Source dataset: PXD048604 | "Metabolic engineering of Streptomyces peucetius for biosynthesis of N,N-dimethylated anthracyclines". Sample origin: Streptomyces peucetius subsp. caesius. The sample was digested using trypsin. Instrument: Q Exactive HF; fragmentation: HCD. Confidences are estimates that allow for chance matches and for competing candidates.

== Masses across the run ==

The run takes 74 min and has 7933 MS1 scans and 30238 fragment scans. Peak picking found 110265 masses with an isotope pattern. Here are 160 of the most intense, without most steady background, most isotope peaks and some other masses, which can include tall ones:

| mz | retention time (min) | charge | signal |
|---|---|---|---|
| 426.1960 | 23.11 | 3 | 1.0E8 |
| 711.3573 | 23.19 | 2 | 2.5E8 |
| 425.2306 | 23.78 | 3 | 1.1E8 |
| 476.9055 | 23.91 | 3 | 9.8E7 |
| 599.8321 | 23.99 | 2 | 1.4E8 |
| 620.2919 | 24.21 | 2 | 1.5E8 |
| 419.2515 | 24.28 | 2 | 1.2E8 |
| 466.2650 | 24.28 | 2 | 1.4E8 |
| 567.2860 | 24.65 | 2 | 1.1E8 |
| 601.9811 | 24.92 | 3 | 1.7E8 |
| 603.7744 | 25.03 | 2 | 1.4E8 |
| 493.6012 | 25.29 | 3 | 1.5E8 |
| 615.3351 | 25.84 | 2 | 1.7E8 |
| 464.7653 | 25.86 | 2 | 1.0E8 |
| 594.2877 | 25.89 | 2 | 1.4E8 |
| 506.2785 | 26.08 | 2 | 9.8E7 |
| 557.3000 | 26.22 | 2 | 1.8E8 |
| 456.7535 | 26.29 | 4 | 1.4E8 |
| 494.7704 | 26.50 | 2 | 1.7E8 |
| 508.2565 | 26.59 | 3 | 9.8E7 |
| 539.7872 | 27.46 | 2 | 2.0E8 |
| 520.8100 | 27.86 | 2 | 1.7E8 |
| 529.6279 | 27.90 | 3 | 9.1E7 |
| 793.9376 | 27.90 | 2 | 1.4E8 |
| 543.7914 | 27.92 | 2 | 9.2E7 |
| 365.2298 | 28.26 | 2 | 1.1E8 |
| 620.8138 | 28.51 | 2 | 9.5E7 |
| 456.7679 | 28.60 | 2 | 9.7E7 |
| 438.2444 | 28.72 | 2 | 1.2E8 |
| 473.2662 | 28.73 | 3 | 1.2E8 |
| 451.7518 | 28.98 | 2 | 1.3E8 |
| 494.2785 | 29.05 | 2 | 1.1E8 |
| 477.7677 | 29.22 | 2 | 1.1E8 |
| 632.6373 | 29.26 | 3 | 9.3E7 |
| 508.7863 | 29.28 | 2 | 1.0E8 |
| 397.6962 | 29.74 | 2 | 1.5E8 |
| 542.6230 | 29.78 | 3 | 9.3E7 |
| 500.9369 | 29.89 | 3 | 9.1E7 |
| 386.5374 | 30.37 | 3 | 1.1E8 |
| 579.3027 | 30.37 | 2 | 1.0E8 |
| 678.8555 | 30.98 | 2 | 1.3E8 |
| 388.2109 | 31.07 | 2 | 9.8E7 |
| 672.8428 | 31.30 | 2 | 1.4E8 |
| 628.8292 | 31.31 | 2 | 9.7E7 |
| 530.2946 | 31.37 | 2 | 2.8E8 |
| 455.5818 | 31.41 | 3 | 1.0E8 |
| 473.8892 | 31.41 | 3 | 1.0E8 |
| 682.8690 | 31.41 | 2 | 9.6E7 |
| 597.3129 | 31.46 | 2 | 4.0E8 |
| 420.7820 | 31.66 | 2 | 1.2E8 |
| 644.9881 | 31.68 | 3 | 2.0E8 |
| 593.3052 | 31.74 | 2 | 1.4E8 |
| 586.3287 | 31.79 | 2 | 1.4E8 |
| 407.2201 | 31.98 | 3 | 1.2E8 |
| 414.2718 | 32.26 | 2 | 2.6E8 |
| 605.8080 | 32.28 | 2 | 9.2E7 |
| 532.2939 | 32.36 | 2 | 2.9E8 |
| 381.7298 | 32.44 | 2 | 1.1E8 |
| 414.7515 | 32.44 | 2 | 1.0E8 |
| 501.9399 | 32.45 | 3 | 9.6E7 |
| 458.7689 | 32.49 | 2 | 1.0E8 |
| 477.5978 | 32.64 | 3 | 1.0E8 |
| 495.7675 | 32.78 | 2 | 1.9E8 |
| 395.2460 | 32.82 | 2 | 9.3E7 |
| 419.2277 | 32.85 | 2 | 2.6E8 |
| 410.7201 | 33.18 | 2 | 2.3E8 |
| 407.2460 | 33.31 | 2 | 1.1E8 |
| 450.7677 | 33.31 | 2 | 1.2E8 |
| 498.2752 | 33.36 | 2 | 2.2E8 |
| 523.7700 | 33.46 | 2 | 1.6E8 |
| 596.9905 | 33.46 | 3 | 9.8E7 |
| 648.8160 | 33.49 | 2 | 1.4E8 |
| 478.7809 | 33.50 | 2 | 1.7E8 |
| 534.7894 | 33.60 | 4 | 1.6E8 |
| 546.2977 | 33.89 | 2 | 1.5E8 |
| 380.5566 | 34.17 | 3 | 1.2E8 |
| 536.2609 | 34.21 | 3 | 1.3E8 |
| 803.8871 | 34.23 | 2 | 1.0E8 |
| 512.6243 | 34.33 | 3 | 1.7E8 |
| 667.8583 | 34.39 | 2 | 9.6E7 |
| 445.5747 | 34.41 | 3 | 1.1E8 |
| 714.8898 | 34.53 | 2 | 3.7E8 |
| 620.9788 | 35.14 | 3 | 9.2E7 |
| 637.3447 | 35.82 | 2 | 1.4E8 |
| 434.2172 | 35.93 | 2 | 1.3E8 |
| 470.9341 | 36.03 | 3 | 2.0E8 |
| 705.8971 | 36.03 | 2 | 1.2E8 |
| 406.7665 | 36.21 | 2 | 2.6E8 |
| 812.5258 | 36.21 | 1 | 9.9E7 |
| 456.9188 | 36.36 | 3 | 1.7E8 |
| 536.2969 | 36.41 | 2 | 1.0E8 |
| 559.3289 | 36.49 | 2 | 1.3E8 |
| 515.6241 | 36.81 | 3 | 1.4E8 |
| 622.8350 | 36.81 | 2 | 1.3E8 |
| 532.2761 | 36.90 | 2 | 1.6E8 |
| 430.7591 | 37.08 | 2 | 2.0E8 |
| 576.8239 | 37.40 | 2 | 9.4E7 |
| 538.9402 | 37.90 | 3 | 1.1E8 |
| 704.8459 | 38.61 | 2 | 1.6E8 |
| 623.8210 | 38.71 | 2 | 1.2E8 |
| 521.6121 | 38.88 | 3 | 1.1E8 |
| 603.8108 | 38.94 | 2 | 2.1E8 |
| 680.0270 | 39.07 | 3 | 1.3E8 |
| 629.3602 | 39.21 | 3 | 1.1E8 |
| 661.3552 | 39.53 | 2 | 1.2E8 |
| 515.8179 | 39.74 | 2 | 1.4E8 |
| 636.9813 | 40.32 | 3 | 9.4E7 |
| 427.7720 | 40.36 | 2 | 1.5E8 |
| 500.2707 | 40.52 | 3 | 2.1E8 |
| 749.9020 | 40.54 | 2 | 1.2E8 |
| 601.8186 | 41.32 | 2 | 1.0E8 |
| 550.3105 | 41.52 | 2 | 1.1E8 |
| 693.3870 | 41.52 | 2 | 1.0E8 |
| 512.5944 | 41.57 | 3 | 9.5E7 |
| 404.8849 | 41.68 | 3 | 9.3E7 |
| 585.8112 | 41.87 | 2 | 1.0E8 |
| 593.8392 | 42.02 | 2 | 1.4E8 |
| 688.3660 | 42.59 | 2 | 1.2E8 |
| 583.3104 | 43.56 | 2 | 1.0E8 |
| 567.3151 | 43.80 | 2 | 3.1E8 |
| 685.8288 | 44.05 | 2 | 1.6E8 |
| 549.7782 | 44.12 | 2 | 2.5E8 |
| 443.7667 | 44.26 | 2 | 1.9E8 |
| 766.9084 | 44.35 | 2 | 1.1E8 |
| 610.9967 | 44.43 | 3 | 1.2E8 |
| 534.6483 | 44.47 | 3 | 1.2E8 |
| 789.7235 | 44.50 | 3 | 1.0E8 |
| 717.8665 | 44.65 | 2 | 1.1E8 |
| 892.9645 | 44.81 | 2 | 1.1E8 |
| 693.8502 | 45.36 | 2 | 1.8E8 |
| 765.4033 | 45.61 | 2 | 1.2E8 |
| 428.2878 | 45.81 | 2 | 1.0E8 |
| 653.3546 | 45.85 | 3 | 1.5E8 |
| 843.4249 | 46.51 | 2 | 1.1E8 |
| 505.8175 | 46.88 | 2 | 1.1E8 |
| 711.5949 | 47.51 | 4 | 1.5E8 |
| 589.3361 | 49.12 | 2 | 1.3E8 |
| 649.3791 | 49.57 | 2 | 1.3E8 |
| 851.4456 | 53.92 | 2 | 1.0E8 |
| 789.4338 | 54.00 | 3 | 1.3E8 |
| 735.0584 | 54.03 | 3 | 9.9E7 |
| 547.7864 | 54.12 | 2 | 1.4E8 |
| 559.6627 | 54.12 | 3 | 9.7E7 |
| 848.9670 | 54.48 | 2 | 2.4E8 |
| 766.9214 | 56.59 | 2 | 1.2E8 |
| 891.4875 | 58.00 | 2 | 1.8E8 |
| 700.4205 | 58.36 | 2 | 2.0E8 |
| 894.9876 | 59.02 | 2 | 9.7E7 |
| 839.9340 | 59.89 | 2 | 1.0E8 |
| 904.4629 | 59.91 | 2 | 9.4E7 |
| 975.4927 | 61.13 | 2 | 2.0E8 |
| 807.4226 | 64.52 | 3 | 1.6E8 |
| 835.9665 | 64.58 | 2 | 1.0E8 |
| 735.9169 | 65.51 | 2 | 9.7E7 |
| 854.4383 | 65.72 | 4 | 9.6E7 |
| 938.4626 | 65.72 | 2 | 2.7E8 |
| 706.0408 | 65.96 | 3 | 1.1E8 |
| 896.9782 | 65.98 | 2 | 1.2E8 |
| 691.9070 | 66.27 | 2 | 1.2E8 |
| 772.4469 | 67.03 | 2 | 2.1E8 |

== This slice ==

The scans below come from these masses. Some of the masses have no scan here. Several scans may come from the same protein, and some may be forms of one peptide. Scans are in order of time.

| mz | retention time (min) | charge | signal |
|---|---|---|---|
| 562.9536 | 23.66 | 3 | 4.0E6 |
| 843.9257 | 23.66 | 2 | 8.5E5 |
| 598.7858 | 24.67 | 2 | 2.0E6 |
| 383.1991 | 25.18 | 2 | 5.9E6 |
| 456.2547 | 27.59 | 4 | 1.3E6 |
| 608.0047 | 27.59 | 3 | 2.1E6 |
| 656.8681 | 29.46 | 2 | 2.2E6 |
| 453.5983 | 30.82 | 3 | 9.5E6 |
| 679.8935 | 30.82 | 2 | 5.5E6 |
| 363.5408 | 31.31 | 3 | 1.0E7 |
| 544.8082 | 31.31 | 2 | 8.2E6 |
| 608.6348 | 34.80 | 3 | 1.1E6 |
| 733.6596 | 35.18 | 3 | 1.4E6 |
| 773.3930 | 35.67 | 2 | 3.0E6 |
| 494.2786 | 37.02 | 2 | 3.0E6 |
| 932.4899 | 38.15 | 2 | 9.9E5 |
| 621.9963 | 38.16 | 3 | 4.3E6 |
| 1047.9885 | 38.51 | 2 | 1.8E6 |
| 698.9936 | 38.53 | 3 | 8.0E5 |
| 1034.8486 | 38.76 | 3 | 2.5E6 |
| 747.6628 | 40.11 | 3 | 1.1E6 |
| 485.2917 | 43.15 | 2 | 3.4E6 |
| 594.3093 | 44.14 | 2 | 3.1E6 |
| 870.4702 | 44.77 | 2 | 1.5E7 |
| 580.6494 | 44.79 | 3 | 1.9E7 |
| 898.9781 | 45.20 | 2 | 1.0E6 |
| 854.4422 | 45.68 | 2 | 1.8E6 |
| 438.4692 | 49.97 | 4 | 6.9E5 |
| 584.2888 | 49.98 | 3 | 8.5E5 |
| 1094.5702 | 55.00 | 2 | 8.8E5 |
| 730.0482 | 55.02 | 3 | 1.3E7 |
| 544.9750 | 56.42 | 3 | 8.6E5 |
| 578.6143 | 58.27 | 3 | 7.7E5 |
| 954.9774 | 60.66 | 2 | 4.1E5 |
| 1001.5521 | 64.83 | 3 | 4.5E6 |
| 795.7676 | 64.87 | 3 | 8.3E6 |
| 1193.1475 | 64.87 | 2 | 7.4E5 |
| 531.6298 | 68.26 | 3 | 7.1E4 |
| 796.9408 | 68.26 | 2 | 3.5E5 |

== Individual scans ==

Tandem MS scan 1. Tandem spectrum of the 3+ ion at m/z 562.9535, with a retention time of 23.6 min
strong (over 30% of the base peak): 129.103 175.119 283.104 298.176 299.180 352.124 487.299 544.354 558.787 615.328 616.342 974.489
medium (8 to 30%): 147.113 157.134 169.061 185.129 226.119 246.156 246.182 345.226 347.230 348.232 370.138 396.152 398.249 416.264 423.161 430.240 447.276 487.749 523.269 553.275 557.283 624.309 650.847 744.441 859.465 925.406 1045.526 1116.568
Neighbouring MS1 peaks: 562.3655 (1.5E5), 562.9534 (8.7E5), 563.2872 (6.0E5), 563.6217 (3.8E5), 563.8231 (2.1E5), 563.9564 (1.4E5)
Ion assignments:
y1 +R	175.119
y2 +A	246.156
y3 +V	345.226
y4 +A	416.264
y5 +A	487.299
y6 +E	616.342
y7 +K	744.441
y8 +D	859.465
y8^2+	430.240
y9 +D	974.489
y9^2+	487.749
y10 +A	1045.526
y10^2+	523.269
y11 +A	1116.568
y11^2+	558.787
y12^2+ +L	615.328
y13^2+ +A	650.847
y4-H2O	398.249
b2-NH3	169.061
b3-NH3	283.104
b4-NH3	370.138
b6-H2O	553.275
b7-H2O	624.309
b10-H2O	925.406
precursor-NH3^3+	557.283
int. AL-CO	157.134
int. AL	185.129
Interpretation: QGNSALAADDKEAAVAR, 0.99

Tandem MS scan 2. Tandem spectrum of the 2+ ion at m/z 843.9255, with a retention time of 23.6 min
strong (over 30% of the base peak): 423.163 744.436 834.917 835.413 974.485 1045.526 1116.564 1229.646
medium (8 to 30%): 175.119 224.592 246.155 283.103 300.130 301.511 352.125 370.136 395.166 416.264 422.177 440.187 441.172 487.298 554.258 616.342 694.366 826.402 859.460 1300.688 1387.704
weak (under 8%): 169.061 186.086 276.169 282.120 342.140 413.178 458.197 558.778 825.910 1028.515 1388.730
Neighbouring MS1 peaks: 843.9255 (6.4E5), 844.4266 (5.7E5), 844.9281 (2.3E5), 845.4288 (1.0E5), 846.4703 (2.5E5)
The same neutral mass as scan 1, in a different charge state and at about the same time. Shared peaks include that scan's y5, y6, y7, y8, y9, y10, y11 and y11^2+.
Ion assignments:
y1 +R	175.119
y2 +A	246.155
y4 +AV	416.264
y5 +A	487.298
y6 +E	616.342
y7 +K	744.436
y8 +D	859.460
y9 +D	974.485
y10 +A	1045.526
y11 +A	1116.564
y11^2+	558.778
y12 +L	1229.646
y13 +A	1300.688
y14 +S	1387.704
y14^2+	694.366
b2 +QG	186.086
b3 +N	300.130
b5 +SA	458.197
y10-NH3	1028.515
b2-NH3	169.061
b3-H2O	282.120
b3-NH3	283.103
b4-NH3	370.136
b5-H2O	440.187
b5-NH3	441.172
b6-NH3	554.258
precursor-H2O^2+	834.917
precursor-NH3^2+	835.413
Interpretation: QGNSALAADDKEAAVAR, 0.99

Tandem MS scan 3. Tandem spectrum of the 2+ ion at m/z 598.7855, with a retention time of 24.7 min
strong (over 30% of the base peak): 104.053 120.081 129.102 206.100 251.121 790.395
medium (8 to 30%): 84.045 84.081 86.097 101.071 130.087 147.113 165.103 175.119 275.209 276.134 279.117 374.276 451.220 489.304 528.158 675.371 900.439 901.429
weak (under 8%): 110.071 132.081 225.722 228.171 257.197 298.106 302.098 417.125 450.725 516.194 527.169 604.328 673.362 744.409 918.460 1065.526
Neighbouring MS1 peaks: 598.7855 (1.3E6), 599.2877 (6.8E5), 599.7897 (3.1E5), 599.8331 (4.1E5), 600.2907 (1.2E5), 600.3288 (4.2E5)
Ion assignments: no ion series assigned
Interpretation: none found

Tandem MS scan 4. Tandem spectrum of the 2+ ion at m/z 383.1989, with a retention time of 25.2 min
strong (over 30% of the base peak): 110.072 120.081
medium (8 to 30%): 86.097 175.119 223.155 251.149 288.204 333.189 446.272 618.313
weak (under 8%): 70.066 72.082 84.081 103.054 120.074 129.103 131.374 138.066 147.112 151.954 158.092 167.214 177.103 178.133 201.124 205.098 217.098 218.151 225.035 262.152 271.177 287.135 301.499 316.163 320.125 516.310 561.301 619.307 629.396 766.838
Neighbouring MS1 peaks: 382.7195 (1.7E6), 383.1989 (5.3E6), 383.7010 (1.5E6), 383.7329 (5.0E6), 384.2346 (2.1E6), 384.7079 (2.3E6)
Ion assignments:
y1 +R	175.119
y2 +S	262.152
y4 +AI	446.272
y5 +D	561.301
b2 +FG	205.098
b3 +D	320.125
y1-NH3	158.092
a2	177.103
int. IS	201.124
L/I immonium	86.097
F immonium	120.081
Interpretation: FGDAISR, 0.70; or FGDIASR, 0.10
Two adjacent residues could be the other way round.

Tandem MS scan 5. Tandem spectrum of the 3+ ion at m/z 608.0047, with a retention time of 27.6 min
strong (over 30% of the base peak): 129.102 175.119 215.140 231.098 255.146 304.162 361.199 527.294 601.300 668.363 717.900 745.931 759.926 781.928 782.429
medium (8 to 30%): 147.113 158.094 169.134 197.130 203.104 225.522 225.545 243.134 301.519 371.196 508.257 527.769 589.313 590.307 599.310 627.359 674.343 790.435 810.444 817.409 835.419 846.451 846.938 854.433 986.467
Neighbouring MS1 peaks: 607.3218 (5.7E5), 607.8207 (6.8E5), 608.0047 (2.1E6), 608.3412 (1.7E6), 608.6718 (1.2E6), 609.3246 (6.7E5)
Ion assignments:
y1 +R	175.119
y2 +E	304.162
y5 +PAE	601.300
y15^2+	790.435
y15^3+	527.294
b2 +LE	243.134
b4 +GA	371.196
b15^2+	759.926
y1-NH3	158.094
y12-NH3^2+	668.363
y13-NH3^2+	717.900
y15-NH3^2+	781.928
y16-NH3^2+	846.451
a2	215.140
y15-NH3^2+ iso1	782.429
Interpretation: LEGAVAARPSLRPAEER, 0.90

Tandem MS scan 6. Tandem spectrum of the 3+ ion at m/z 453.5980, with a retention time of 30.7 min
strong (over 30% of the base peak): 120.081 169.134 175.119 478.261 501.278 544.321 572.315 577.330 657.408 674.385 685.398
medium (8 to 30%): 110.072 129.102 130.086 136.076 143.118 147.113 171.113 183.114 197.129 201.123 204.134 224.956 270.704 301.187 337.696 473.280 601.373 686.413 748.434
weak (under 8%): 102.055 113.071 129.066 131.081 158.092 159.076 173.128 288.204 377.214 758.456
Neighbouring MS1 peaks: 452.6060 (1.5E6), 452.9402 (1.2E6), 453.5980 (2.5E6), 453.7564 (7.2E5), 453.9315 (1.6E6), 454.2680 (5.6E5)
Ion assignments:
y1 +R	175.119
y3 +TT	377.214
y4 +T	478.261
y5 +V	577.330
y6 +P	674.385
y6^2+	337.696
b5	501.278
b6 +A	572.315
b7 +L	685.398
y1-NH3	158.092
a5	473.280
a6	544.321
a7	657.408
int. GT-CO	131.081
int. VA-CO	143.118
int. GT	159.076
int. PV-CO	169.134
int. VA	171.113
int. TV-CO	173.128
int. TV-H2O	183.114
int. PV	197.129
int. TV	201.123
Interpretation: RSGTVALPVTTTR, 0.99

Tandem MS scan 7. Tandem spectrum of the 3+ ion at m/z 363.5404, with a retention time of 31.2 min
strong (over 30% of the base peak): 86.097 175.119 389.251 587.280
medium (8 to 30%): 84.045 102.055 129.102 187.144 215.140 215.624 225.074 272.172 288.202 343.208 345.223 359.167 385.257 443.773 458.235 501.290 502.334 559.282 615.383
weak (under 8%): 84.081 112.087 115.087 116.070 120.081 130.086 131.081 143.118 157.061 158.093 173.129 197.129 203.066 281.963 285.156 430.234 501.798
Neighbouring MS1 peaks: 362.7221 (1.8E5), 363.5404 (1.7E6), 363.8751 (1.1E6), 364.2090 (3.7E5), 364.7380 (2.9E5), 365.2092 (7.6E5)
Ion assignments:
y1 +R	175.119
y2 +L	288.202
y3 +T	389.251
y4 +I	502.334
y7^2+ +RVE	443.773
y8^2+ +D	501.290
b2 +SD	203.066
b3 +R	359.167
b4 +V	458.235
b5 +E	587.280
y1-NH3	158.093
a5	559.282
int. IT-CO	187.144
int. IT-H2O	197.129
int. IT	215.140
E-H2O immonium	84.045
L/I immonium	86.097
E immonium	102.055
R-NH3 immonium	112.087
Interpretation: SDRVEITLR, 0.99

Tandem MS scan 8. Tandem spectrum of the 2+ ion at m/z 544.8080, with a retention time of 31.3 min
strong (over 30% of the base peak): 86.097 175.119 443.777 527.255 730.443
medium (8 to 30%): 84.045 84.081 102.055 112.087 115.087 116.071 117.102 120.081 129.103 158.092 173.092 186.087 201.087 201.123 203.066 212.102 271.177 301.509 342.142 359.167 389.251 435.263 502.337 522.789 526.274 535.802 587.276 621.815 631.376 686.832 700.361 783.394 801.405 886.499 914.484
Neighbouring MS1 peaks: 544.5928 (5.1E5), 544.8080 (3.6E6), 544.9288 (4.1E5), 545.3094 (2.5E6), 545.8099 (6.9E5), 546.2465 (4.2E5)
The same neutral mass as scan 7, at another charge and at about the same time. The peaks in common include scan 7's b2, b3, b5, y1, y3, y4 and y7^2+.
Ion assignments:
y1 +R	175.119
y3 +TL	389.251
y4 +I	502.337
y5 +E	631.376
y6 +V	730.443
y7^2+ +R	443.777
b2 +SD	203.066
b3 +R	359.167
b5 +VE	587.276
b6 +I	700.361
b7 +T	801.405
b8 +L	914.484
y1-NH3	158.092
y2-NH3	271.177
y7-NH3^2+	435.263
b3-NH3	342.142
b7-H2O	783.394
a8	886.499
precursor-H2O^2+	535.802
E-H2O immonium	84.045
L/I immonium	86.097
E immonium	102.055
R-NH3 immonium	112.087
Interpretation: SDRVEITLR, 0.99

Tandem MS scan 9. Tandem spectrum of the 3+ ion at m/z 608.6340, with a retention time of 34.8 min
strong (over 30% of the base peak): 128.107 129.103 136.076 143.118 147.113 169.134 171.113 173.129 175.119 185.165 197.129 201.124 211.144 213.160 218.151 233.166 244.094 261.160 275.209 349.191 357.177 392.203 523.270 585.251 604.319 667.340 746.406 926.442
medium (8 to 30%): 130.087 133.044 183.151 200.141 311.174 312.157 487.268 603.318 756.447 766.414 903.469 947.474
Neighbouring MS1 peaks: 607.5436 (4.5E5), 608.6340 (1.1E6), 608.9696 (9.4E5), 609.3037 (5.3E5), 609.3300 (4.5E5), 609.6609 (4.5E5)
Ion assignments:
y1 +K	147.113
y2 +K	275.209
y5 +NYD	667.340
y6 +V	766.414
y7 +C[Carbamidomethyl]	926.442
b2 +VT	201.124
y1-H2O	129.103
y1-NH3	130.087
a2	173.129
int. PVD	312.157
int. PVDTGD	585.251
C(cam) immonium	133.044
Y immonium	136.076
Interpretation: VTPVDTGDIC[Carbamidomethyl]VNYDKK, 0.85; or VTPIDSGDIC[Carbamidomethyl]VNYDKK, 0.05
Another sequence also explains some of the peaks.

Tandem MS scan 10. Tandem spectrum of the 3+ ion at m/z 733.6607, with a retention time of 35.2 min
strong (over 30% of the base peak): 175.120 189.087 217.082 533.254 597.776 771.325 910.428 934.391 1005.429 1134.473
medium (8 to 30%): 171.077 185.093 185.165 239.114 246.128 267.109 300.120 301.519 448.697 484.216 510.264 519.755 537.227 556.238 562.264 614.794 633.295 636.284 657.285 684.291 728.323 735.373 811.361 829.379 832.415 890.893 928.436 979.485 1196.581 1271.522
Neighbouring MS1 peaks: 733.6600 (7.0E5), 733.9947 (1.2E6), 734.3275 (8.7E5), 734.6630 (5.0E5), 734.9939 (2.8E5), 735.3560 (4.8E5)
Ion assignments:
y1 +R	175.120
y4 +AC[Carbamidomethyl]M	537.227
y5 +F	684.291
y6 +S	771.325
y7 +Y	934.391
y8 +A	1005.429
y9 +E	1134.473
y10 +H	1271.522
y15^2+	890.893
b2 +SE	217.082
b5 +TTH	556.238
b6 +T	657.285
b7 +A	728.323
b8 +T	829.379
b9 +V	928.436
b10^2+ +H	533.254
b11^2+ +E	597.776
b12^2+ +A	633.295
b3-H2O	300.120
b8-H2O	811.361
b9-H2O	910.428
a2	189.087
int. TH	239.114
int. HE	267.109
Interpretation: SETTHTATVHEAYSFAC[Carbamidomethyl]MR, 0.99

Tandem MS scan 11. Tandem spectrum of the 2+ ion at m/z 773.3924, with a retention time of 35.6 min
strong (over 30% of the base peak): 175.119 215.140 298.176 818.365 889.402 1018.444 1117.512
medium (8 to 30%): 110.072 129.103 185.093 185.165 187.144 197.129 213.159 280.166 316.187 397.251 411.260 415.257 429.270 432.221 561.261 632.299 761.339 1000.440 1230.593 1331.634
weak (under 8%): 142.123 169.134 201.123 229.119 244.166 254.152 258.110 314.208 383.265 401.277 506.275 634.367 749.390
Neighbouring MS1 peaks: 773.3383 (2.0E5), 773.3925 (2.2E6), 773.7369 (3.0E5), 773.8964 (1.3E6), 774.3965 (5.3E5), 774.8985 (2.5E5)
Ion assignments:
y1 +R	175.119
y4 +GAE	432.221
y5 +E	561.261
y6 +A	632.299
y7 +E	761.339
y8 +G	818.365
y9 +A	889.402
y10 +E	1018.444
y11 +V	1117.512
y12 +L	1230.593
y13 +T	1331.634
b2 +IT	215.140
b3 +T	316.187
b4 +L	429.270
y10-H2O	1000.440
b2-H2O	197.129
b3-H2O	298.176
b4-H2O	411.260
a2	187.144
a4	401.277
int. LV-CO	185.165
int. VE-CO	201.123
int. LV	213.159
int. VE	229.119
int. EAG	258.110
int. TLV	314.208
int. TTLV	415.257
Interpretation: ITTLVEAGEAEGAER, 0.99

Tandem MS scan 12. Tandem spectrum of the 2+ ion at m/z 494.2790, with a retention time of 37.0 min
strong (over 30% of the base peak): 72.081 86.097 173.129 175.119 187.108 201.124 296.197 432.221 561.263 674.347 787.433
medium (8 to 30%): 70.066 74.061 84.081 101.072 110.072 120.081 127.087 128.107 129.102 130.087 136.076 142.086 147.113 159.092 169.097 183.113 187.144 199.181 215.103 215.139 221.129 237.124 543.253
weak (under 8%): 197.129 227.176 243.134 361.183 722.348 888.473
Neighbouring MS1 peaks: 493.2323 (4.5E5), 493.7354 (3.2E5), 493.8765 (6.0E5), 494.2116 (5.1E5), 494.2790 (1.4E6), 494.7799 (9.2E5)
Ion assignments:
y1 +R	175.119
y3 +AD	361.183
y4 +A	432.221
y5 +E	561.263
y6 +L	674.347
y7 +L	787.433
y8 +T	888.473
b2 +VT	201.124
y5-H2O	543.253
b2-H2O	183.113
b3-H2O	296.197
a2	173.129
int. TL-CO	187.144
int. TL-H2O	197.129
int. LL-CO	199.181
int. TL	215.139
int. LL	227.176
int. LE	243.134
V immonium	72.081
T immonium	74.061
L/I immonium	86.097
Interpretation: VTLLEAADR, 0.99

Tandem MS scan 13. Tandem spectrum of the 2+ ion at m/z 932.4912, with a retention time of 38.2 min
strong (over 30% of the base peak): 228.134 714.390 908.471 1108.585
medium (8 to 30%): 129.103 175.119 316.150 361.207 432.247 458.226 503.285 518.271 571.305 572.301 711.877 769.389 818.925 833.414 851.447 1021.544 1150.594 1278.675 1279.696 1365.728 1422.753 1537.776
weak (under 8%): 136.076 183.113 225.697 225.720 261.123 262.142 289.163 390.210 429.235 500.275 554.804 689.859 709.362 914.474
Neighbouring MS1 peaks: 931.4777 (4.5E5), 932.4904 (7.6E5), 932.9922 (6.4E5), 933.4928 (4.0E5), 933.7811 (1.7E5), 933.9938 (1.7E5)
Ion assignments:
y1 +R	175.119
y3 +GG	289.163
y4 +T	390.210
y6 +GA	518.271
y8 +PV	714.390
y9 +H	851.447
y10 +G	908.471
y11 +L	1021.544
y12 +S	1108.585
y12^2+	554.804
y14 +GI	1278.675
y15 +S	1365.728
y16 +G	1422.753
y16^2+	711.877
y17 +N[Deamidated]	1537.776
y17^2+	769.389
y18^2+ +V	818.925
b2 +IN	228.134
b12	1150.594
Interpretation: INVN[Deamidated]GSGISLGHPVGATGGR, 0.99

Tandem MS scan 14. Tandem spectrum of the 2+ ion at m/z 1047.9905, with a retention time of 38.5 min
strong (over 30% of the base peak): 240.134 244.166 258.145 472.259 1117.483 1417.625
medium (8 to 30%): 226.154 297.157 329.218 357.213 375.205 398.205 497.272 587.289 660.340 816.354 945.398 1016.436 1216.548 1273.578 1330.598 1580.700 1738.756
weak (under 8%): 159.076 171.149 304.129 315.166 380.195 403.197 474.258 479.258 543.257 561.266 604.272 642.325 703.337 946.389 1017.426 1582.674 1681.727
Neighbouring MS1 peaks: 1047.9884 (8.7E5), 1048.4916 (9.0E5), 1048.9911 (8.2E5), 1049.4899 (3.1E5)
Ion assignments:
y2 +PK	244.166
y3 +M	375.205
y4 +P	472.259
y5 +D	587.289
y7 +ND	816.354
y8 +E	945.398
y9 +A	1016.436
y10 +T	1117.483
y11 +V	1216.548
y12 +G	1273.578
y13 +G	1330.598
y14 +S	1417.625
y15 +Y	1580.700
y16 +T	1681.727
y17 +G	1738.756
b2 +GT	159.076
b3 +V	258.145
b4 +V	357.213
y2-H2O	226.154
b3-H2O	240.134
b6-H2O	497.272
b7-H2O	660.340
a4	329.218
int. GGVT	315.166
Interpretation: GTVVGTYSGGVTAENDDPMPK, 0.99

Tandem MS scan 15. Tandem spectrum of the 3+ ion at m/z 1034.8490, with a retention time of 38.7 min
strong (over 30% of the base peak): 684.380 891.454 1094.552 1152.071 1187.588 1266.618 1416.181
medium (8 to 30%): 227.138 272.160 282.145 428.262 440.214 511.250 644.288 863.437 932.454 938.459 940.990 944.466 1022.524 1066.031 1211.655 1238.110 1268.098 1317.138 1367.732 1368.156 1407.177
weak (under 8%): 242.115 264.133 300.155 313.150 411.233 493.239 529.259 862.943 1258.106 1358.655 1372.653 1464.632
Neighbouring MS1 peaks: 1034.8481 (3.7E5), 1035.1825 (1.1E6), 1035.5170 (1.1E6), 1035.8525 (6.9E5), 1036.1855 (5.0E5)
Ion assignments:
y4	428.262
y6 +QQ	684.380
y11	1211.655
y16^2+	862.943
y17^2+ +G	891.454
y18^2+ +V	940.990
y19^2+ +Y	1022.524
y20^2+ +S	1066.031
y21^2+ +G	1094.552
y22^2+ +D	1152.071
y23^2+ +A	1187.588
y24^2+ +T	1238.110
y25^2+ +G	1266.618
y26^2+ +T	1317.138
y28^2+ +PT	1416.181
y28^3+	944.466
b3 +TAV	272.160
y4-NH3	411.233
y25-NH3^2+	1258.106
y27-H2O^2+	1358.655
y28-H2O^2+	1407.177
int. PTT-H2O	282.145
int. PTT	300.155
int. PTTGTA	529.259
y16^2+ iso1	863.437
Interpretation: TAVPTTGTADGSYVGGGQDRPPLYGQQPGVR, 0.99

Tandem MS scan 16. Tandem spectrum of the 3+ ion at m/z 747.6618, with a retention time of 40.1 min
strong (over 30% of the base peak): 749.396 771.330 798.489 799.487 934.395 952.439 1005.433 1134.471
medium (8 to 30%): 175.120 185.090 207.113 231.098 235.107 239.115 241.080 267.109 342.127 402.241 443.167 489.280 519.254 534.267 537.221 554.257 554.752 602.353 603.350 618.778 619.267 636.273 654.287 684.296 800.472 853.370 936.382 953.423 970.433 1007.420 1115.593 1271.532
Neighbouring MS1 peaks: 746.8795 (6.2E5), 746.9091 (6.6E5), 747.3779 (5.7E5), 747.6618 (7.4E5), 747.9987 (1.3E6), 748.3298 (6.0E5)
Compared with scan 10, the neutral mass is about 42.00 Da heavier. The peaks in common include scan 10's y1, y4, y5, y6, y7, y8, y9 and y10. Shifted by that mass, divided by the ion's charge: that scan's b9 to 970.433, b10^2+ to 554.257, b11^2+ to 618.778, b12^2+ to 654.287.
Ion assignments:
y1 +R	175.120
y4 +AC[Carbamidomethyl]M	537.221
y5 +F	684.296
y6 +S	771.330
y7 +Y	934.395
y8 +A	1005.433
y9 +E	1134.471
y10 +H	1271.532
y10^2+	636.273
b9	970.433
b10^2+ +H	554.257
b11^2+ +E	618.778
b12^2+ +A	654.287
b2-H2O	241.080
b3-H2O	342.127
b8-H2O	853.370
b9-H2O	952.439
a2	231.098
int. AY-CO	207.113
int. AY	235.107
int. TH	239.115
int. HE	267.109
Interpretation: [Acetyl]-SETTHTATVHEAYSFAC[Carbamidomethyl]MR, 0.90

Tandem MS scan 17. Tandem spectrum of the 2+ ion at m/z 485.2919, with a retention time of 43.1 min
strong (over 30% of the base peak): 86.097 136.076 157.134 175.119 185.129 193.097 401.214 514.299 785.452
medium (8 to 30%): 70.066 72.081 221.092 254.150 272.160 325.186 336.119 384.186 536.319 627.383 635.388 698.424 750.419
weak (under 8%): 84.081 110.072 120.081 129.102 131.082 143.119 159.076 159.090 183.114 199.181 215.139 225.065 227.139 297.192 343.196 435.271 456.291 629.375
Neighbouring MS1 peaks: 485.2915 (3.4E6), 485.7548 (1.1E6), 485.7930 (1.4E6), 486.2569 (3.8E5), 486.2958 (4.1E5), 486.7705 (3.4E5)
Ion assignments:
y1 +R	175.119
y3 +PE	401.214
y4 +L	514.299
y5 +L	627.383
y6 +A	698.424
y7 +S	785.452
b2 +AL	185.129
b3 +S	272.160
b4 +A	343.196
y3-NH3	384.186
b3-H2O	254.150
b4-H2O	325.186
a2	157.134
int. SA-CO	131.082
int. SA	159.076
P immonium	70.066
L/I immonium	86.097
Interpretation: ALSALLPER, 0.99

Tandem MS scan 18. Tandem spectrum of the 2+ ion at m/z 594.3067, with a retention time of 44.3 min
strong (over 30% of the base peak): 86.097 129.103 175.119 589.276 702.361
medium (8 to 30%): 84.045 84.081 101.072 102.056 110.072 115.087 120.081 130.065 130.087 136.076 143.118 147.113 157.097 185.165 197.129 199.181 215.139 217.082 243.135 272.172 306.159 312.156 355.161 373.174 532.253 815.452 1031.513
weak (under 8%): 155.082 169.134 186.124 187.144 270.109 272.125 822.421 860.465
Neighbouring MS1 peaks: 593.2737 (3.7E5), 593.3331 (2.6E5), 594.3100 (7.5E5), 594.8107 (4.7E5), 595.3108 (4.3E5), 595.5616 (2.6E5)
Ion assignments:
y1 +R	175.119
y2 +M	306.159
y4 +PE	532.253
y5 +G	589.276
y6 +L	702.361
y7 +I	815.452
y9 +DT	1031.513
b2 +GV	157.097
b3 +D	272.125
b4 +T	373.174
b4-H2O	355.161
a2	129.103
int. GP	155.082
int. TI-CO	187.144
int. TI-H2O	197.129
int. TI	215.139
int. DT	217.082
E-H2O immonium	84.045
L/I immonium	86.097
E immonium	102.056
Interpretation: GVDTILGPEMR, 0.90

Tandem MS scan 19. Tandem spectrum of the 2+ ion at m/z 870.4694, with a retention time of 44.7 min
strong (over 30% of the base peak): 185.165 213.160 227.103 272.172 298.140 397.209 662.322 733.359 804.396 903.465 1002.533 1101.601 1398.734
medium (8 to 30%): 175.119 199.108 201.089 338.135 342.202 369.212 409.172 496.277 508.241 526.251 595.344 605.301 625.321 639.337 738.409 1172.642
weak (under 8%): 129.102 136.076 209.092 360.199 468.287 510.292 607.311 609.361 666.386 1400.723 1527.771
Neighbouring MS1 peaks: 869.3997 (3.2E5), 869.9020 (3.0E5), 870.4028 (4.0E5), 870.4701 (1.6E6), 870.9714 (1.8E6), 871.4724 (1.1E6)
Ion assignments:
y1 +R	175.119
y4 +GAG	360.199
y7 +GTS	605.301
y8 +G	662.322
y9 +A	733.359
y10 +A	804.396
y11 +V	903.465
y12 +V	1002.533
y13 +V	1101.601
y14 +A	1172.642
y16 +PE	1398.734
y17 +E	1527.771
b2 +LV	213.160
b3 +E	342.202
b6 +PEA	639.337
b7 +V	738.409
a2	185.165
int. EP-CO	199.108
int. EA	201.089
int. EP-H2O	209.092
int. EP	227.103
int. PEA	298.140
int. PEAV	397.209
int. PEAVV	496.277
int. PEAVVV	595.344
Interpretation: LVEPEAVVVAAGGTSGAGR, 0.99

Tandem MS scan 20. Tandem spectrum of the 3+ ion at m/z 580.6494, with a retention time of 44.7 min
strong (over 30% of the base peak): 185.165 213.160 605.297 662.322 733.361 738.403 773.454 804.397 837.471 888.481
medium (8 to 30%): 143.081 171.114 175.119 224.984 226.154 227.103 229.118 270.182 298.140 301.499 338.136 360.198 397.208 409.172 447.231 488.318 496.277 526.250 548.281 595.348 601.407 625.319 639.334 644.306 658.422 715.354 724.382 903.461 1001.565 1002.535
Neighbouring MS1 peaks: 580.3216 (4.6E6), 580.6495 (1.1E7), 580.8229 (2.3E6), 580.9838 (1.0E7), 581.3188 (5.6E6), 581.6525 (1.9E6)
Same neutral mass as scan 19, in a different charge state and at about the same time. Recurring here: scan 19's y1, y4, y7, y8, y9, y10, y11 and y12.
Ion assignments:
y1 +R	175.119
y4 +GAG	360.198
y5 +S	447.231
y6 +T	548.281
y7 +G	605.297
y8 +G	662.322
y9 +A	733.361
y10 +A	804.397
y11 +V	903.461
y12 +V	1002.535
b2 +LV	213.160
b6	639.334
b7 +V	738.403
b8 +V	837.471
y8-H2O	644.306
y9-H2O	715.354
a2	185.165
int. AA	143.081
int. AV	171.114
int. EP	227.103
int. VE	229.118
int. AVV	270.182
int. PEA	298.140
int. PEAV	397.208
int. PEAVV	496.277
int. PEAVVV	595.348
Interpretation: LVEPEAVVVAAGGTSGAGR, 0.99

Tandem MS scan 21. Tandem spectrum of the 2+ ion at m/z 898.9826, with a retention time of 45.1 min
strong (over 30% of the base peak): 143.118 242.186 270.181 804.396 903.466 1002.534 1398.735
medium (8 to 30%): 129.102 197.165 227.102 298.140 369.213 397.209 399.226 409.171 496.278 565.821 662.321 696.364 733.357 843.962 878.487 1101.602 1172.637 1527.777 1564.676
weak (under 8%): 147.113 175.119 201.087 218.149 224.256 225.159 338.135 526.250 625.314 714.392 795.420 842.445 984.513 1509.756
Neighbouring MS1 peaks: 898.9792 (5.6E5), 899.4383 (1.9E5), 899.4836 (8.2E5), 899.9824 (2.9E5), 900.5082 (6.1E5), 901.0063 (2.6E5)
Against scan 20, the neutral mass is about 57.02 Da heavier. Shared peaks include scan 20's y1, y8, y9, y10, y11 and y12. Shifted by that mass: scan 20's b2 to 270.181, b6 to 696.364, b7 to 795.420.
Ion assignments:
y1 +R	175.119
y8	662.321
y9 +A	733.357
y10 +A	804.396
y11 +V	903.466
y12 +V	1002.534
y13 +V	1101.602
y14 +A	1172.637
y16 +PE	1398.735
y17 +E	1527.777
b2 +[Carbamidomethyl]-LV	270.181
b3 +E	399.226
b4 +P	496.278
b5 +E	625.314
b6 +A	696.364
b7 +V	795.420
y12-H2O	984.513
y17-H2O	1509.756
a1	143.118
a2	242.186
int. EA	201.087
int. EP	227.102
int. PEA	298.140
int. PEAV	397.209
Interpretation: [Carbamidomethyl]-LVEPEAVVVAAGGTSGAGR, 0.65

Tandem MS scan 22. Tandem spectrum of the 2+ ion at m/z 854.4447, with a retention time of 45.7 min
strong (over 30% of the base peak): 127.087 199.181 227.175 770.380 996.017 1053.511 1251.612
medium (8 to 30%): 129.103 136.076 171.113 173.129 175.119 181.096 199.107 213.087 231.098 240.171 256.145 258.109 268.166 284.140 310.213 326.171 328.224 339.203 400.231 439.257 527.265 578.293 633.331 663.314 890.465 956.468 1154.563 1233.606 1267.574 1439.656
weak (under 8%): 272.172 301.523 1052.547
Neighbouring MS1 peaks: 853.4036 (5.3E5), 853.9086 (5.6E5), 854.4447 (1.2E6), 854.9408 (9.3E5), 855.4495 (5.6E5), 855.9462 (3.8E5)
Ion assignments:
y1 +R	175.119
y2 +P	272.172
y3 +Q	400.231
y7	770.380
y8 +W	956.468
y9 +P	1053.511
y9^2+	527.265
y10 +T	1154.563
y11 +P	1251.612
b2 +LL	227.175
b3 +T	328.224
y11-H2O	1233.606
b3-H2O	310.213
b4-H2O	439.257
a2	199.181
int. PT-CO	171.113
int. PT-H2O	181.096
int. PT	199.107
int. TE-H2O	213.087
int. TE	231.098
int. PW-CO	256.145
int. PW	284.140
Interpretation: LLTEPTPWPASDQPR, 0.99

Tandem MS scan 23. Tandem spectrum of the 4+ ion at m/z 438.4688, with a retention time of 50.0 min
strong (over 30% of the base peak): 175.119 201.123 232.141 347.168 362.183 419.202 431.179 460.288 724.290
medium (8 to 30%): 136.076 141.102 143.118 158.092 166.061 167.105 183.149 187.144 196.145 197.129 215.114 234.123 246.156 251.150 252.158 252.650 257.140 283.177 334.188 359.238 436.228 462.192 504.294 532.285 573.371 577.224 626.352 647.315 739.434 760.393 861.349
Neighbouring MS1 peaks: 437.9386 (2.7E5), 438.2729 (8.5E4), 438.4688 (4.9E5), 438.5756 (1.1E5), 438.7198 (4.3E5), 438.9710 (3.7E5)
Ion assignments:
y1 +R	175.119
y2 +G	232.141
y3 +D	347.168
y4 +D	462.192
y5 +D	577.224
y6 +F	724.290
y7 +H	861.349
y7^2+	431.179
b4	436.228
y1-NH3	158.092
y2-NH3	215.114
b3-NH3	362.183
b4-NH3	419.202
b5-NH3	532.285
b6-NH3	647.315
b7-NH3	760.393
int. IH	251.150
Interpretation: QIHGIDLLHFDDDGR, 0.99

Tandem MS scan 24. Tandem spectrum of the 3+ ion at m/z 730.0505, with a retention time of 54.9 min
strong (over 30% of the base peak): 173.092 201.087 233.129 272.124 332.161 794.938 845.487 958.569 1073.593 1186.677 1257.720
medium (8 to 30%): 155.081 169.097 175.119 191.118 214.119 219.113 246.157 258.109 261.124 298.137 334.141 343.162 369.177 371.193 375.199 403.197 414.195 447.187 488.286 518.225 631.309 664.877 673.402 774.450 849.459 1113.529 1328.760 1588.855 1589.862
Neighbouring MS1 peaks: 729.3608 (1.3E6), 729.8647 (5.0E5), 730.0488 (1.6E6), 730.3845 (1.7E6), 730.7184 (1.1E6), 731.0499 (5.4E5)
Ion assignments:
y1 +R	175.119
y2 +A	246.157
y3 +E	375.199
y4 +L	488.286
y6 +GK	673.402
y7 +T	774.450
y8 +A	845.487
y9 +L	958.569
y10 +D	1073.593
y11 +L	1186.677
y12 +A	1257.720
y13 +A	1328.760
y13^2+	664.877
y15 +PY	1588.855
y15^2+	794.938
b2 +AE	201.087
b3 +A	272.124
b4 +A	343.162
b5 +A	414.195
a2	173.092
int. AAA	214.119
int. PY-CO	233.129
int. AAD	258.109
int. PY	261.124
int. PYA	332.161
int. AALD	371.193
int. PYAA	403.197
int. ADPY	447.187
int. PYAALD	631.309
y15 iso1	1589.862
Interpretation: AEAAAADPYAALDLATGKLEAR, 0.99

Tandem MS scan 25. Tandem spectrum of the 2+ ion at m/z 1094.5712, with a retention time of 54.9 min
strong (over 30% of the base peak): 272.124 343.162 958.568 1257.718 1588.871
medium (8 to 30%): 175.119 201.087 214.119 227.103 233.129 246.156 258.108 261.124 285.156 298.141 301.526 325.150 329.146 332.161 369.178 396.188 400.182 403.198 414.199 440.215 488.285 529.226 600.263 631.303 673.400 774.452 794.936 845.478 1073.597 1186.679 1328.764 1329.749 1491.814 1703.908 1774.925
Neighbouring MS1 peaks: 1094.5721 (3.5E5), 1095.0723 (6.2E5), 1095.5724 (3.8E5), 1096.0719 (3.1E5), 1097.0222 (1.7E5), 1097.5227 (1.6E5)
Same neutral mass as scan 24, at another charge and at about the same time. Recurring here: that scan's y8, y9, y10, y11, y12, y13, y15 and y15^2+.
Ion assignments:
y1 +R	175.119
y2 +A	246.156
y4 +LE	488.285
y6 +GK	673.400
y7 +T	774.452
y8 +A	845.478
y9 +L	958.568
y10 +D	1073.597
y11 +L	1186.679
y12 +A	1257.718
y13 +A	1328.764
y14 +Y	1491.814
y15 +P	1588.871
y15^2+	794.936
y16 +D	1703.908
y17 +A	1774.925
b2 +AE	201.087
b3 +A	272.124
b4 +A	343.162
b5 +A	414.199
b7 +AD	600.263
b4-H2O	325.150
b5-H2O	396.188
int. AAA	214.119
int. PY-CO	233.129
int. AAD	258.108
int. PY	261.124
int. AAAA	285.156
int. AAAD	329.146
int. PYA	332.161
int. PYAA	403.198
Interpretation: AEAAAADPYAALDLATGKLEAR, 0.99

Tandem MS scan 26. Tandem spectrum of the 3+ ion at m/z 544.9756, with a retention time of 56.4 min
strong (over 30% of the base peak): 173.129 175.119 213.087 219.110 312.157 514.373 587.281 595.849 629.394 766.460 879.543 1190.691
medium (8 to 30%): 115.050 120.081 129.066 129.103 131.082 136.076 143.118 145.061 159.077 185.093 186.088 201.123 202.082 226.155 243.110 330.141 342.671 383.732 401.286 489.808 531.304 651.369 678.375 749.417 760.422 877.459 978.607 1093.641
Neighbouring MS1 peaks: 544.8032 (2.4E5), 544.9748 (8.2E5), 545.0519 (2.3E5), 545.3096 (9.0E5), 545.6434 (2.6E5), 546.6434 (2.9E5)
Ion assignments:
y1 +R	175.119
y3 +LL	401.286
y4 +L	514.373
y5 +D	629.394
y6 +H	766.460
y6^2+	383.732
y7 +L	879.543
y8 +V	978.607
y8^2+	489.808
y9 +D	1093.641
y10 +P	1190.691
y10^2+	595.849
y14^2+	760.422
b2 +IS	201.123
y11-NH3^2+	651.369
a2	173.129
int. GG	115.050
int. SG	145.061
int. PD-CO	185.093
int. GQ	186.088
int. SGG	202.082
int. PD	213.087
int. GGQ	243.110
int. PDV	312.157
int. SGGQ	330.141
Interpretation: ISGGQPDVLHDLLLR, 0.99

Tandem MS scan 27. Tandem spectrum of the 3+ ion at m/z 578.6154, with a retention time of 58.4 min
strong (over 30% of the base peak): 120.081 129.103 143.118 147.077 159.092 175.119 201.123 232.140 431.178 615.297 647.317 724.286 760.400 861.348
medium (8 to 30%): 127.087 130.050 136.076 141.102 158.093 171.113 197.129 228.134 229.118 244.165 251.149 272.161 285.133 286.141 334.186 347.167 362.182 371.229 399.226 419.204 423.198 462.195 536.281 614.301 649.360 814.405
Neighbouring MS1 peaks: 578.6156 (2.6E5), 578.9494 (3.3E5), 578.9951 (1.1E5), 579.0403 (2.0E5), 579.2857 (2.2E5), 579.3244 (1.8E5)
Compared with scan 23, this peptide measures about 17.02 Da lighter. Shared peaks include that scan's y1, y2, y3, y4, y6, y7 and y7^2+. Shifted by that mass: scan 23's b4 to 419.204.
Ion assignments:
y1 +R	175.119
y2 +G	232.140
y3 +D	347.167
y4 +D	462.195
y6 +FD	724.286
y7 +H	861.348
y7^2+	431.178
b3 +[Gln->pyro-Glu]-QIH	362.182
b4 +G	419.204
b6 +ID	647.317
b7 +L	760.400
y1-NH3	158.093
a2	197.129
a3	334.186
int. GI-CO	143.118
int. GI	171.113
int. ID-CO	201.123
int. ID	229.118
int. IH	251.149
int. HF	285.133
int. GID	286.141
int. GIDL	399.226
int. HGID	423.198
F immonium	120.081
Interpretation: [Gln->pyro-Glu]-QIHGIDLLHFDDDGR, 0.99

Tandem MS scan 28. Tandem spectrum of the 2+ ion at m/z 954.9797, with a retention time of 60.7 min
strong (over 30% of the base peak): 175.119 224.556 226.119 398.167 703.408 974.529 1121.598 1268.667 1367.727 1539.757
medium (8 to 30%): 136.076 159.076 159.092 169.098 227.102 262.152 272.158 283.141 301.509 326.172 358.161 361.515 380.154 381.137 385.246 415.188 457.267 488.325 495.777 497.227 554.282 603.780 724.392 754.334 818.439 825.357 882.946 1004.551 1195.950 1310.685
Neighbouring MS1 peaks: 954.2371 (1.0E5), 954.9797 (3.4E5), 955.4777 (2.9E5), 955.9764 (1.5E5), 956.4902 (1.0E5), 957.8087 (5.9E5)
Ion assignments:
y1 +R	175.119
y2 +S	262.152
y4 +LL	488.325
y6 +NT	703.408
y7 +D	818.439
y9 +GV	974.529
y10 +F	1121.598
y11 +F	1268.667
y12 +V	1367.727
y16^2+	882.946
int. PQ	226.119
int. PQG	283.141
int. PQGD	398.167
Interpretation: GSPQGDVFFGVDNTLLSR, 0.99

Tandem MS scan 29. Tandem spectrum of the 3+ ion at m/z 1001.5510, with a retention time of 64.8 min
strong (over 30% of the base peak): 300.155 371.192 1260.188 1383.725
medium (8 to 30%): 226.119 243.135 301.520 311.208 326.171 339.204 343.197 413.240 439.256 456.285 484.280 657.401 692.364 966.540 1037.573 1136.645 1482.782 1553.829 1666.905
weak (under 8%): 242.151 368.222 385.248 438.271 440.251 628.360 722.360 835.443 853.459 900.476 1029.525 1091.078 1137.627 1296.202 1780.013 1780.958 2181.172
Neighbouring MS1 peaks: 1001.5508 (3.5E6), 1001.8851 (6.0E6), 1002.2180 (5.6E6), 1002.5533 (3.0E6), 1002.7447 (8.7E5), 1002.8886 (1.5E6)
Ion assignments:
y6	657.401
y8 +NE	900.476
y9 +E	1029.525
y12 +PEK	1383.725
y12^2+	692.364
y13 +V	1482.782
y14 +A	1553.829
y15 +L	1666.905
y16 +L	1780.013
y20	2181.172
y20^2+	1091.078
y24^2+	1260.188
b3 +LGE	300.155
b4 +L	413.240
b5 +A	484.280
b12	1037.573
a5	456.285
int. PAG	226.119
int. QI	242.151
int. EL	243.135
int. VPE	326.171
int. PAGI	339.204
int. EQI	371.192
Interpretation: LGELAPAGIGGTWLLAVPEKENEQIAAVR, 0.90

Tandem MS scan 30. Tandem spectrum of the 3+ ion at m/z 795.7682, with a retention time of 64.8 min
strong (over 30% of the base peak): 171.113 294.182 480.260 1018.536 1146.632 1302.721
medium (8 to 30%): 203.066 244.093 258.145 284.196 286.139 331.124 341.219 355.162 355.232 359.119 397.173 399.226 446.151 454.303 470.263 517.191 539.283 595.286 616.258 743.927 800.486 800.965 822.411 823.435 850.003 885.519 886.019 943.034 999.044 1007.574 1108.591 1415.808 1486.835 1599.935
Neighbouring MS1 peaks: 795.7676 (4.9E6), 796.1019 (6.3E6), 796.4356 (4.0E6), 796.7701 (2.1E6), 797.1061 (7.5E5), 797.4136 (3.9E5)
Ion assignments:
y2 +FK	294.182
y3 +W	480.260
y4 +D	595.286
y7 +GAV	822.411
y9 +PV	1018.536
y10 +K	1146.632
y12 +GV	1302.721
y13 +L	1415.808
y14 +A	1486.835
y14^2+	743.927
y15 +L	1599.935
y16^2+ +V	850.003
y17^2+ +A	885.519
y18^2+ +D	943.034
b2 +GL	171.113
b3 +S	258.145
b6 +DQD	616.258
b4-H2O	355.162
int. SD	203.066
int. DQ	244.093
int. AVL	284.196
int. DAV	286.139
int. SDQ	331.124
int. ALGV	341.219
int. AVLA	355.232
int. DQD	359.119
int. DAVL	399.226
int. SDQD	446.151
int. PVGAVD	539.283
y17^2+ iso1	886.019
Interpretation: GLSDQDAVLALGVKPVGAVDWFK, 0.99

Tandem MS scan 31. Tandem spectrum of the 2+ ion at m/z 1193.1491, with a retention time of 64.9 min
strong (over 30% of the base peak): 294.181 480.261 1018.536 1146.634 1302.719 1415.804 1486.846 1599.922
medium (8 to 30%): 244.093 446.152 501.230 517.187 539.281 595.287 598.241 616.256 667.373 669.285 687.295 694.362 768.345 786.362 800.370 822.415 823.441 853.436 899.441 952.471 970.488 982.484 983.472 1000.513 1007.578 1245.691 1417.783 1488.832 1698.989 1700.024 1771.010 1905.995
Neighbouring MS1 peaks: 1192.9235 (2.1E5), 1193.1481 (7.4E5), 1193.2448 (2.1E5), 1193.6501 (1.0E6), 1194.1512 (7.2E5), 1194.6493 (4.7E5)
The same neutral mass as scan 30, in a different charge state and at about the same time. Recurring here: scan 30's y4, y7, y9, y10, y12, y13, y14 and y15.
Ion assignments:
y2 +FK	294.181
y3 +W	480.261
y4 +D	595.287
y5 +V	694.362
y7 +GA	822.415
y9 +PV	1018.536
y10 +K	1146.634
y11 +V	1245.691
y12 +G	1302.719
y13 +L	1415.804
y14 +A	1486.846
y15 +L	1599.922
y16 +V	1698.989
b5	501.230
b6 +D	616.256
b7 +A	687.295
b8 +V	786.362
b9 +L	899.441
b10 +A	970.488
y9-H2O	1000.513
b6-H2O	598.241
b7-H2O	669.285
b8-H2O	768.345
b10-H2O	952.471
int. DQ	244.093
int. SDQD	446.152
int. PVGAVD	539.281
Interpretation: GLSDQDAVLALGVKPVGAVDWFK, 0.99

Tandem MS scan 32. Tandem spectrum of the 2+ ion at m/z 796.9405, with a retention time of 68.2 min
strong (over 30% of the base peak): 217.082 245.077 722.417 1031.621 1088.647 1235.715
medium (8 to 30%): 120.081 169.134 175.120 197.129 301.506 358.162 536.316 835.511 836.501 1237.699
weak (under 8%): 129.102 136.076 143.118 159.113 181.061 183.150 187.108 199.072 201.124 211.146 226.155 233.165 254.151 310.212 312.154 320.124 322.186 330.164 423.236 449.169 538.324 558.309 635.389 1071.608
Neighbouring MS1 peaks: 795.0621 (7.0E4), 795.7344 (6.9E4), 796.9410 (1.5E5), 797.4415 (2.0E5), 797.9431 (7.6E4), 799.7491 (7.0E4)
Ion assignments:
y1 +R	175.120
y2 +F	322.186
y3 +T	423.236
y4 +L	536.316
y5 +V	635.389
y6 +S	722.417
y7 +L	835.511
y9 +PV	1031.621
y10 +G	1088.647
y11 +F	1235.715
b2 +DE	245.077
b3 +I	358.162
y10-NH3	1071.608
a2	217.082
a3	330.164
int. SV-CO	159.113
int. PV-CO	169.134
int. SV	187.108
int. PV	197.129
int. LS	201.124
int. GPV	254.151
int. PVL	310.212
F immonium	120.081
Interpretation: DEIFGPVLSVLTFR, 0.99

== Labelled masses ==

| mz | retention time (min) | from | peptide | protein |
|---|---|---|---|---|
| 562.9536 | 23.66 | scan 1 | QGNSALAADDKEAAVAR | - |
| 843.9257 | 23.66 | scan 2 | QGNSALAADDKEAAVAR | - |
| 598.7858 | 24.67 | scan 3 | no label | - |
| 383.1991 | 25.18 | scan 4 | FGDAISR (uncertain) | - |
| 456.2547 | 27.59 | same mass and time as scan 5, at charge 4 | LEGAVAARPSLRPAEER | - |
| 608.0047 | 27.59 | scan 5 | LEGAVAARPSLRPAEER | - |
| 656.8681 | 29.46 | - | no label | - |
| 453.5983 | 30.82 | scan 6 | RSGTVALPVTTTR | - |
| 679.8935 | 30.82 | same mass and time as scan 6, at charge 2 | RSGTVALPVTTTR | - |
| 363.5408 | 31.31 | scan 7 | SDRVEITLR | raiA |
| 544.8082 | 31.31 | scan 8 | SDRVEITLR | raiA |
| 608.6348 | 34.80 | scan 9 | VTPVDTGDIC[Carbamidomethyl]VNYDKK | Thiamine ABC transporter substrate-binding protein (A0ABY6ICU4) |
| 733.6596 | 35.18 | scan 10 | SETTHTATVHEAYSFAC[Carbamidomethyl]MR | - |
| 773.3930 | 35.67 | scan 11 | ITTLVEAGEAEGAER | Aldehyde dehydrogenase family protein (A0ABY6IAL4) |
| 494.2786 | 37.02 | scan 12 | VTLLEAADR | - |
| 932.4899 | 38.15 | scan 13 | INVN[Deamidated]GSGISLGHPVGATGGR | - |
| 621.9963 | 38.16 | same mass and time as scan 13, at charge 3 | INVN[Deamidated]GSGISLGHPVGATGGR | - |
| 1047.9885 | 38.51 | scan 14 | GTVVGTYSGGVTAENDDPMPK | - |
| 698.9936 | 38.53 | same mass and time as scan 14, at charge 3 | GTVVGTYSGGVTAENDDPMPK | - |
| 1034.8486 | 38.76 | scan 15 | TAVPTTGTADGSYVGGGQDRPPLYGQQPGVR | - |
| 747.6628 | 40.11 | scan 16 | [Acetyl]-SETTHTATVHEAYSFAC[Carbamidomethyl]MR | - |
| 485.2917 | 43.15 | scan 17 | ALSALLPER | - |
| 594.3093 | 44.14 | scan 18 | GVDTILGPEMR | - |
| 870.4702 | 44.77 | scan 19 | LVEPEAVVVAAGGTSGAGR | - |
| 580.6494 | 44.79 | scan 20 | LVEPEAVVVAAGGTSGAGR | - |
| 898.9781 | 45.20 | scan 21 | [Carbamidomethyl]-LVEPEAVVVAAGGTSGAGR (uncertain) | - |
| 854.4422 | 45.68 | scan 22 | LLTEPTPWPASDQPR | - |
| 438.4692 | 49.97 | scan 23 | QIHGIDLLHFDDDGR | - |
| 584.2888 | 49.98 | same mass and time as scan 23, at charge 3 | QIHGIDLLHFDDDGR | - |
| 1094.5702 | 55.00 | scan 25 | AEAAAADPYAALDLATGKLEAR | raiA |
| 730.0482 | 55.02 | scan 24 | AEAAAADPYAALDLATGKLEAR | raiA |
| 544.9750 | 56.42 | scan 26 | ISGGQPDVLHDLLLR | - |
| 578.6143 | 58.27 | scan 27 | [Gln->pyro-Glu]-QIHGIDLLHFDDDGR | - |
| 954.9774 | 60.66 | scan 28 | GSPQGDVFFGVDNTLLSR | Thiamine ABC transporter substrate-binding protein (A0ABY6ICU4) |
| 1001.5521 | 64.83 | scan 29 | LGELAPAGIGGTWLLAVPEKENEQIAAVR | - |
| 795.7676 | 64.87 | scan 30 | GLSDQDAVLALGVKPVGAVDWFK | - |
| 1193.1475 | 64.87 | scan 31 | GLSDQDAVLALGVKPVGAVDWFK | - |
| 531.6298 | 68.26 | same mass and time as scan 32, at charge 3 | DEIFGPVLSVLTFR | Aldehyde dehydrogenase family protein (A0ABY6IAL4) |
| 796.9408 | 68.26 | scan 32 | DEIFGPVLSVLTFR | Aldehyde dehydrogenase family protein (A0ABY6IAL4) |

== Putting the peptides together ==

- Scans 7, 8, 24 and 25: 2 peptides of Ribosome hibernation promoting factor (raiA, A0ABY6I600). These scans cover residues 55-63 and 71-92 of its 230 residues.
- Scans 9 and 28: 2 peptides of Thiamine ABC transporter substrate-binding protein (OGH68_26665, A0ABY6ICU4). These scans cover residues 89-106 and 137-152 of its 365 residues.
- Scans 11 and 32: 2 peptides of Aldehyde dehydrogenase family protein (OGH68_22990, A0ABY6IAL4). These scans cover residues 343-357 and 388-401 of its 478 residues.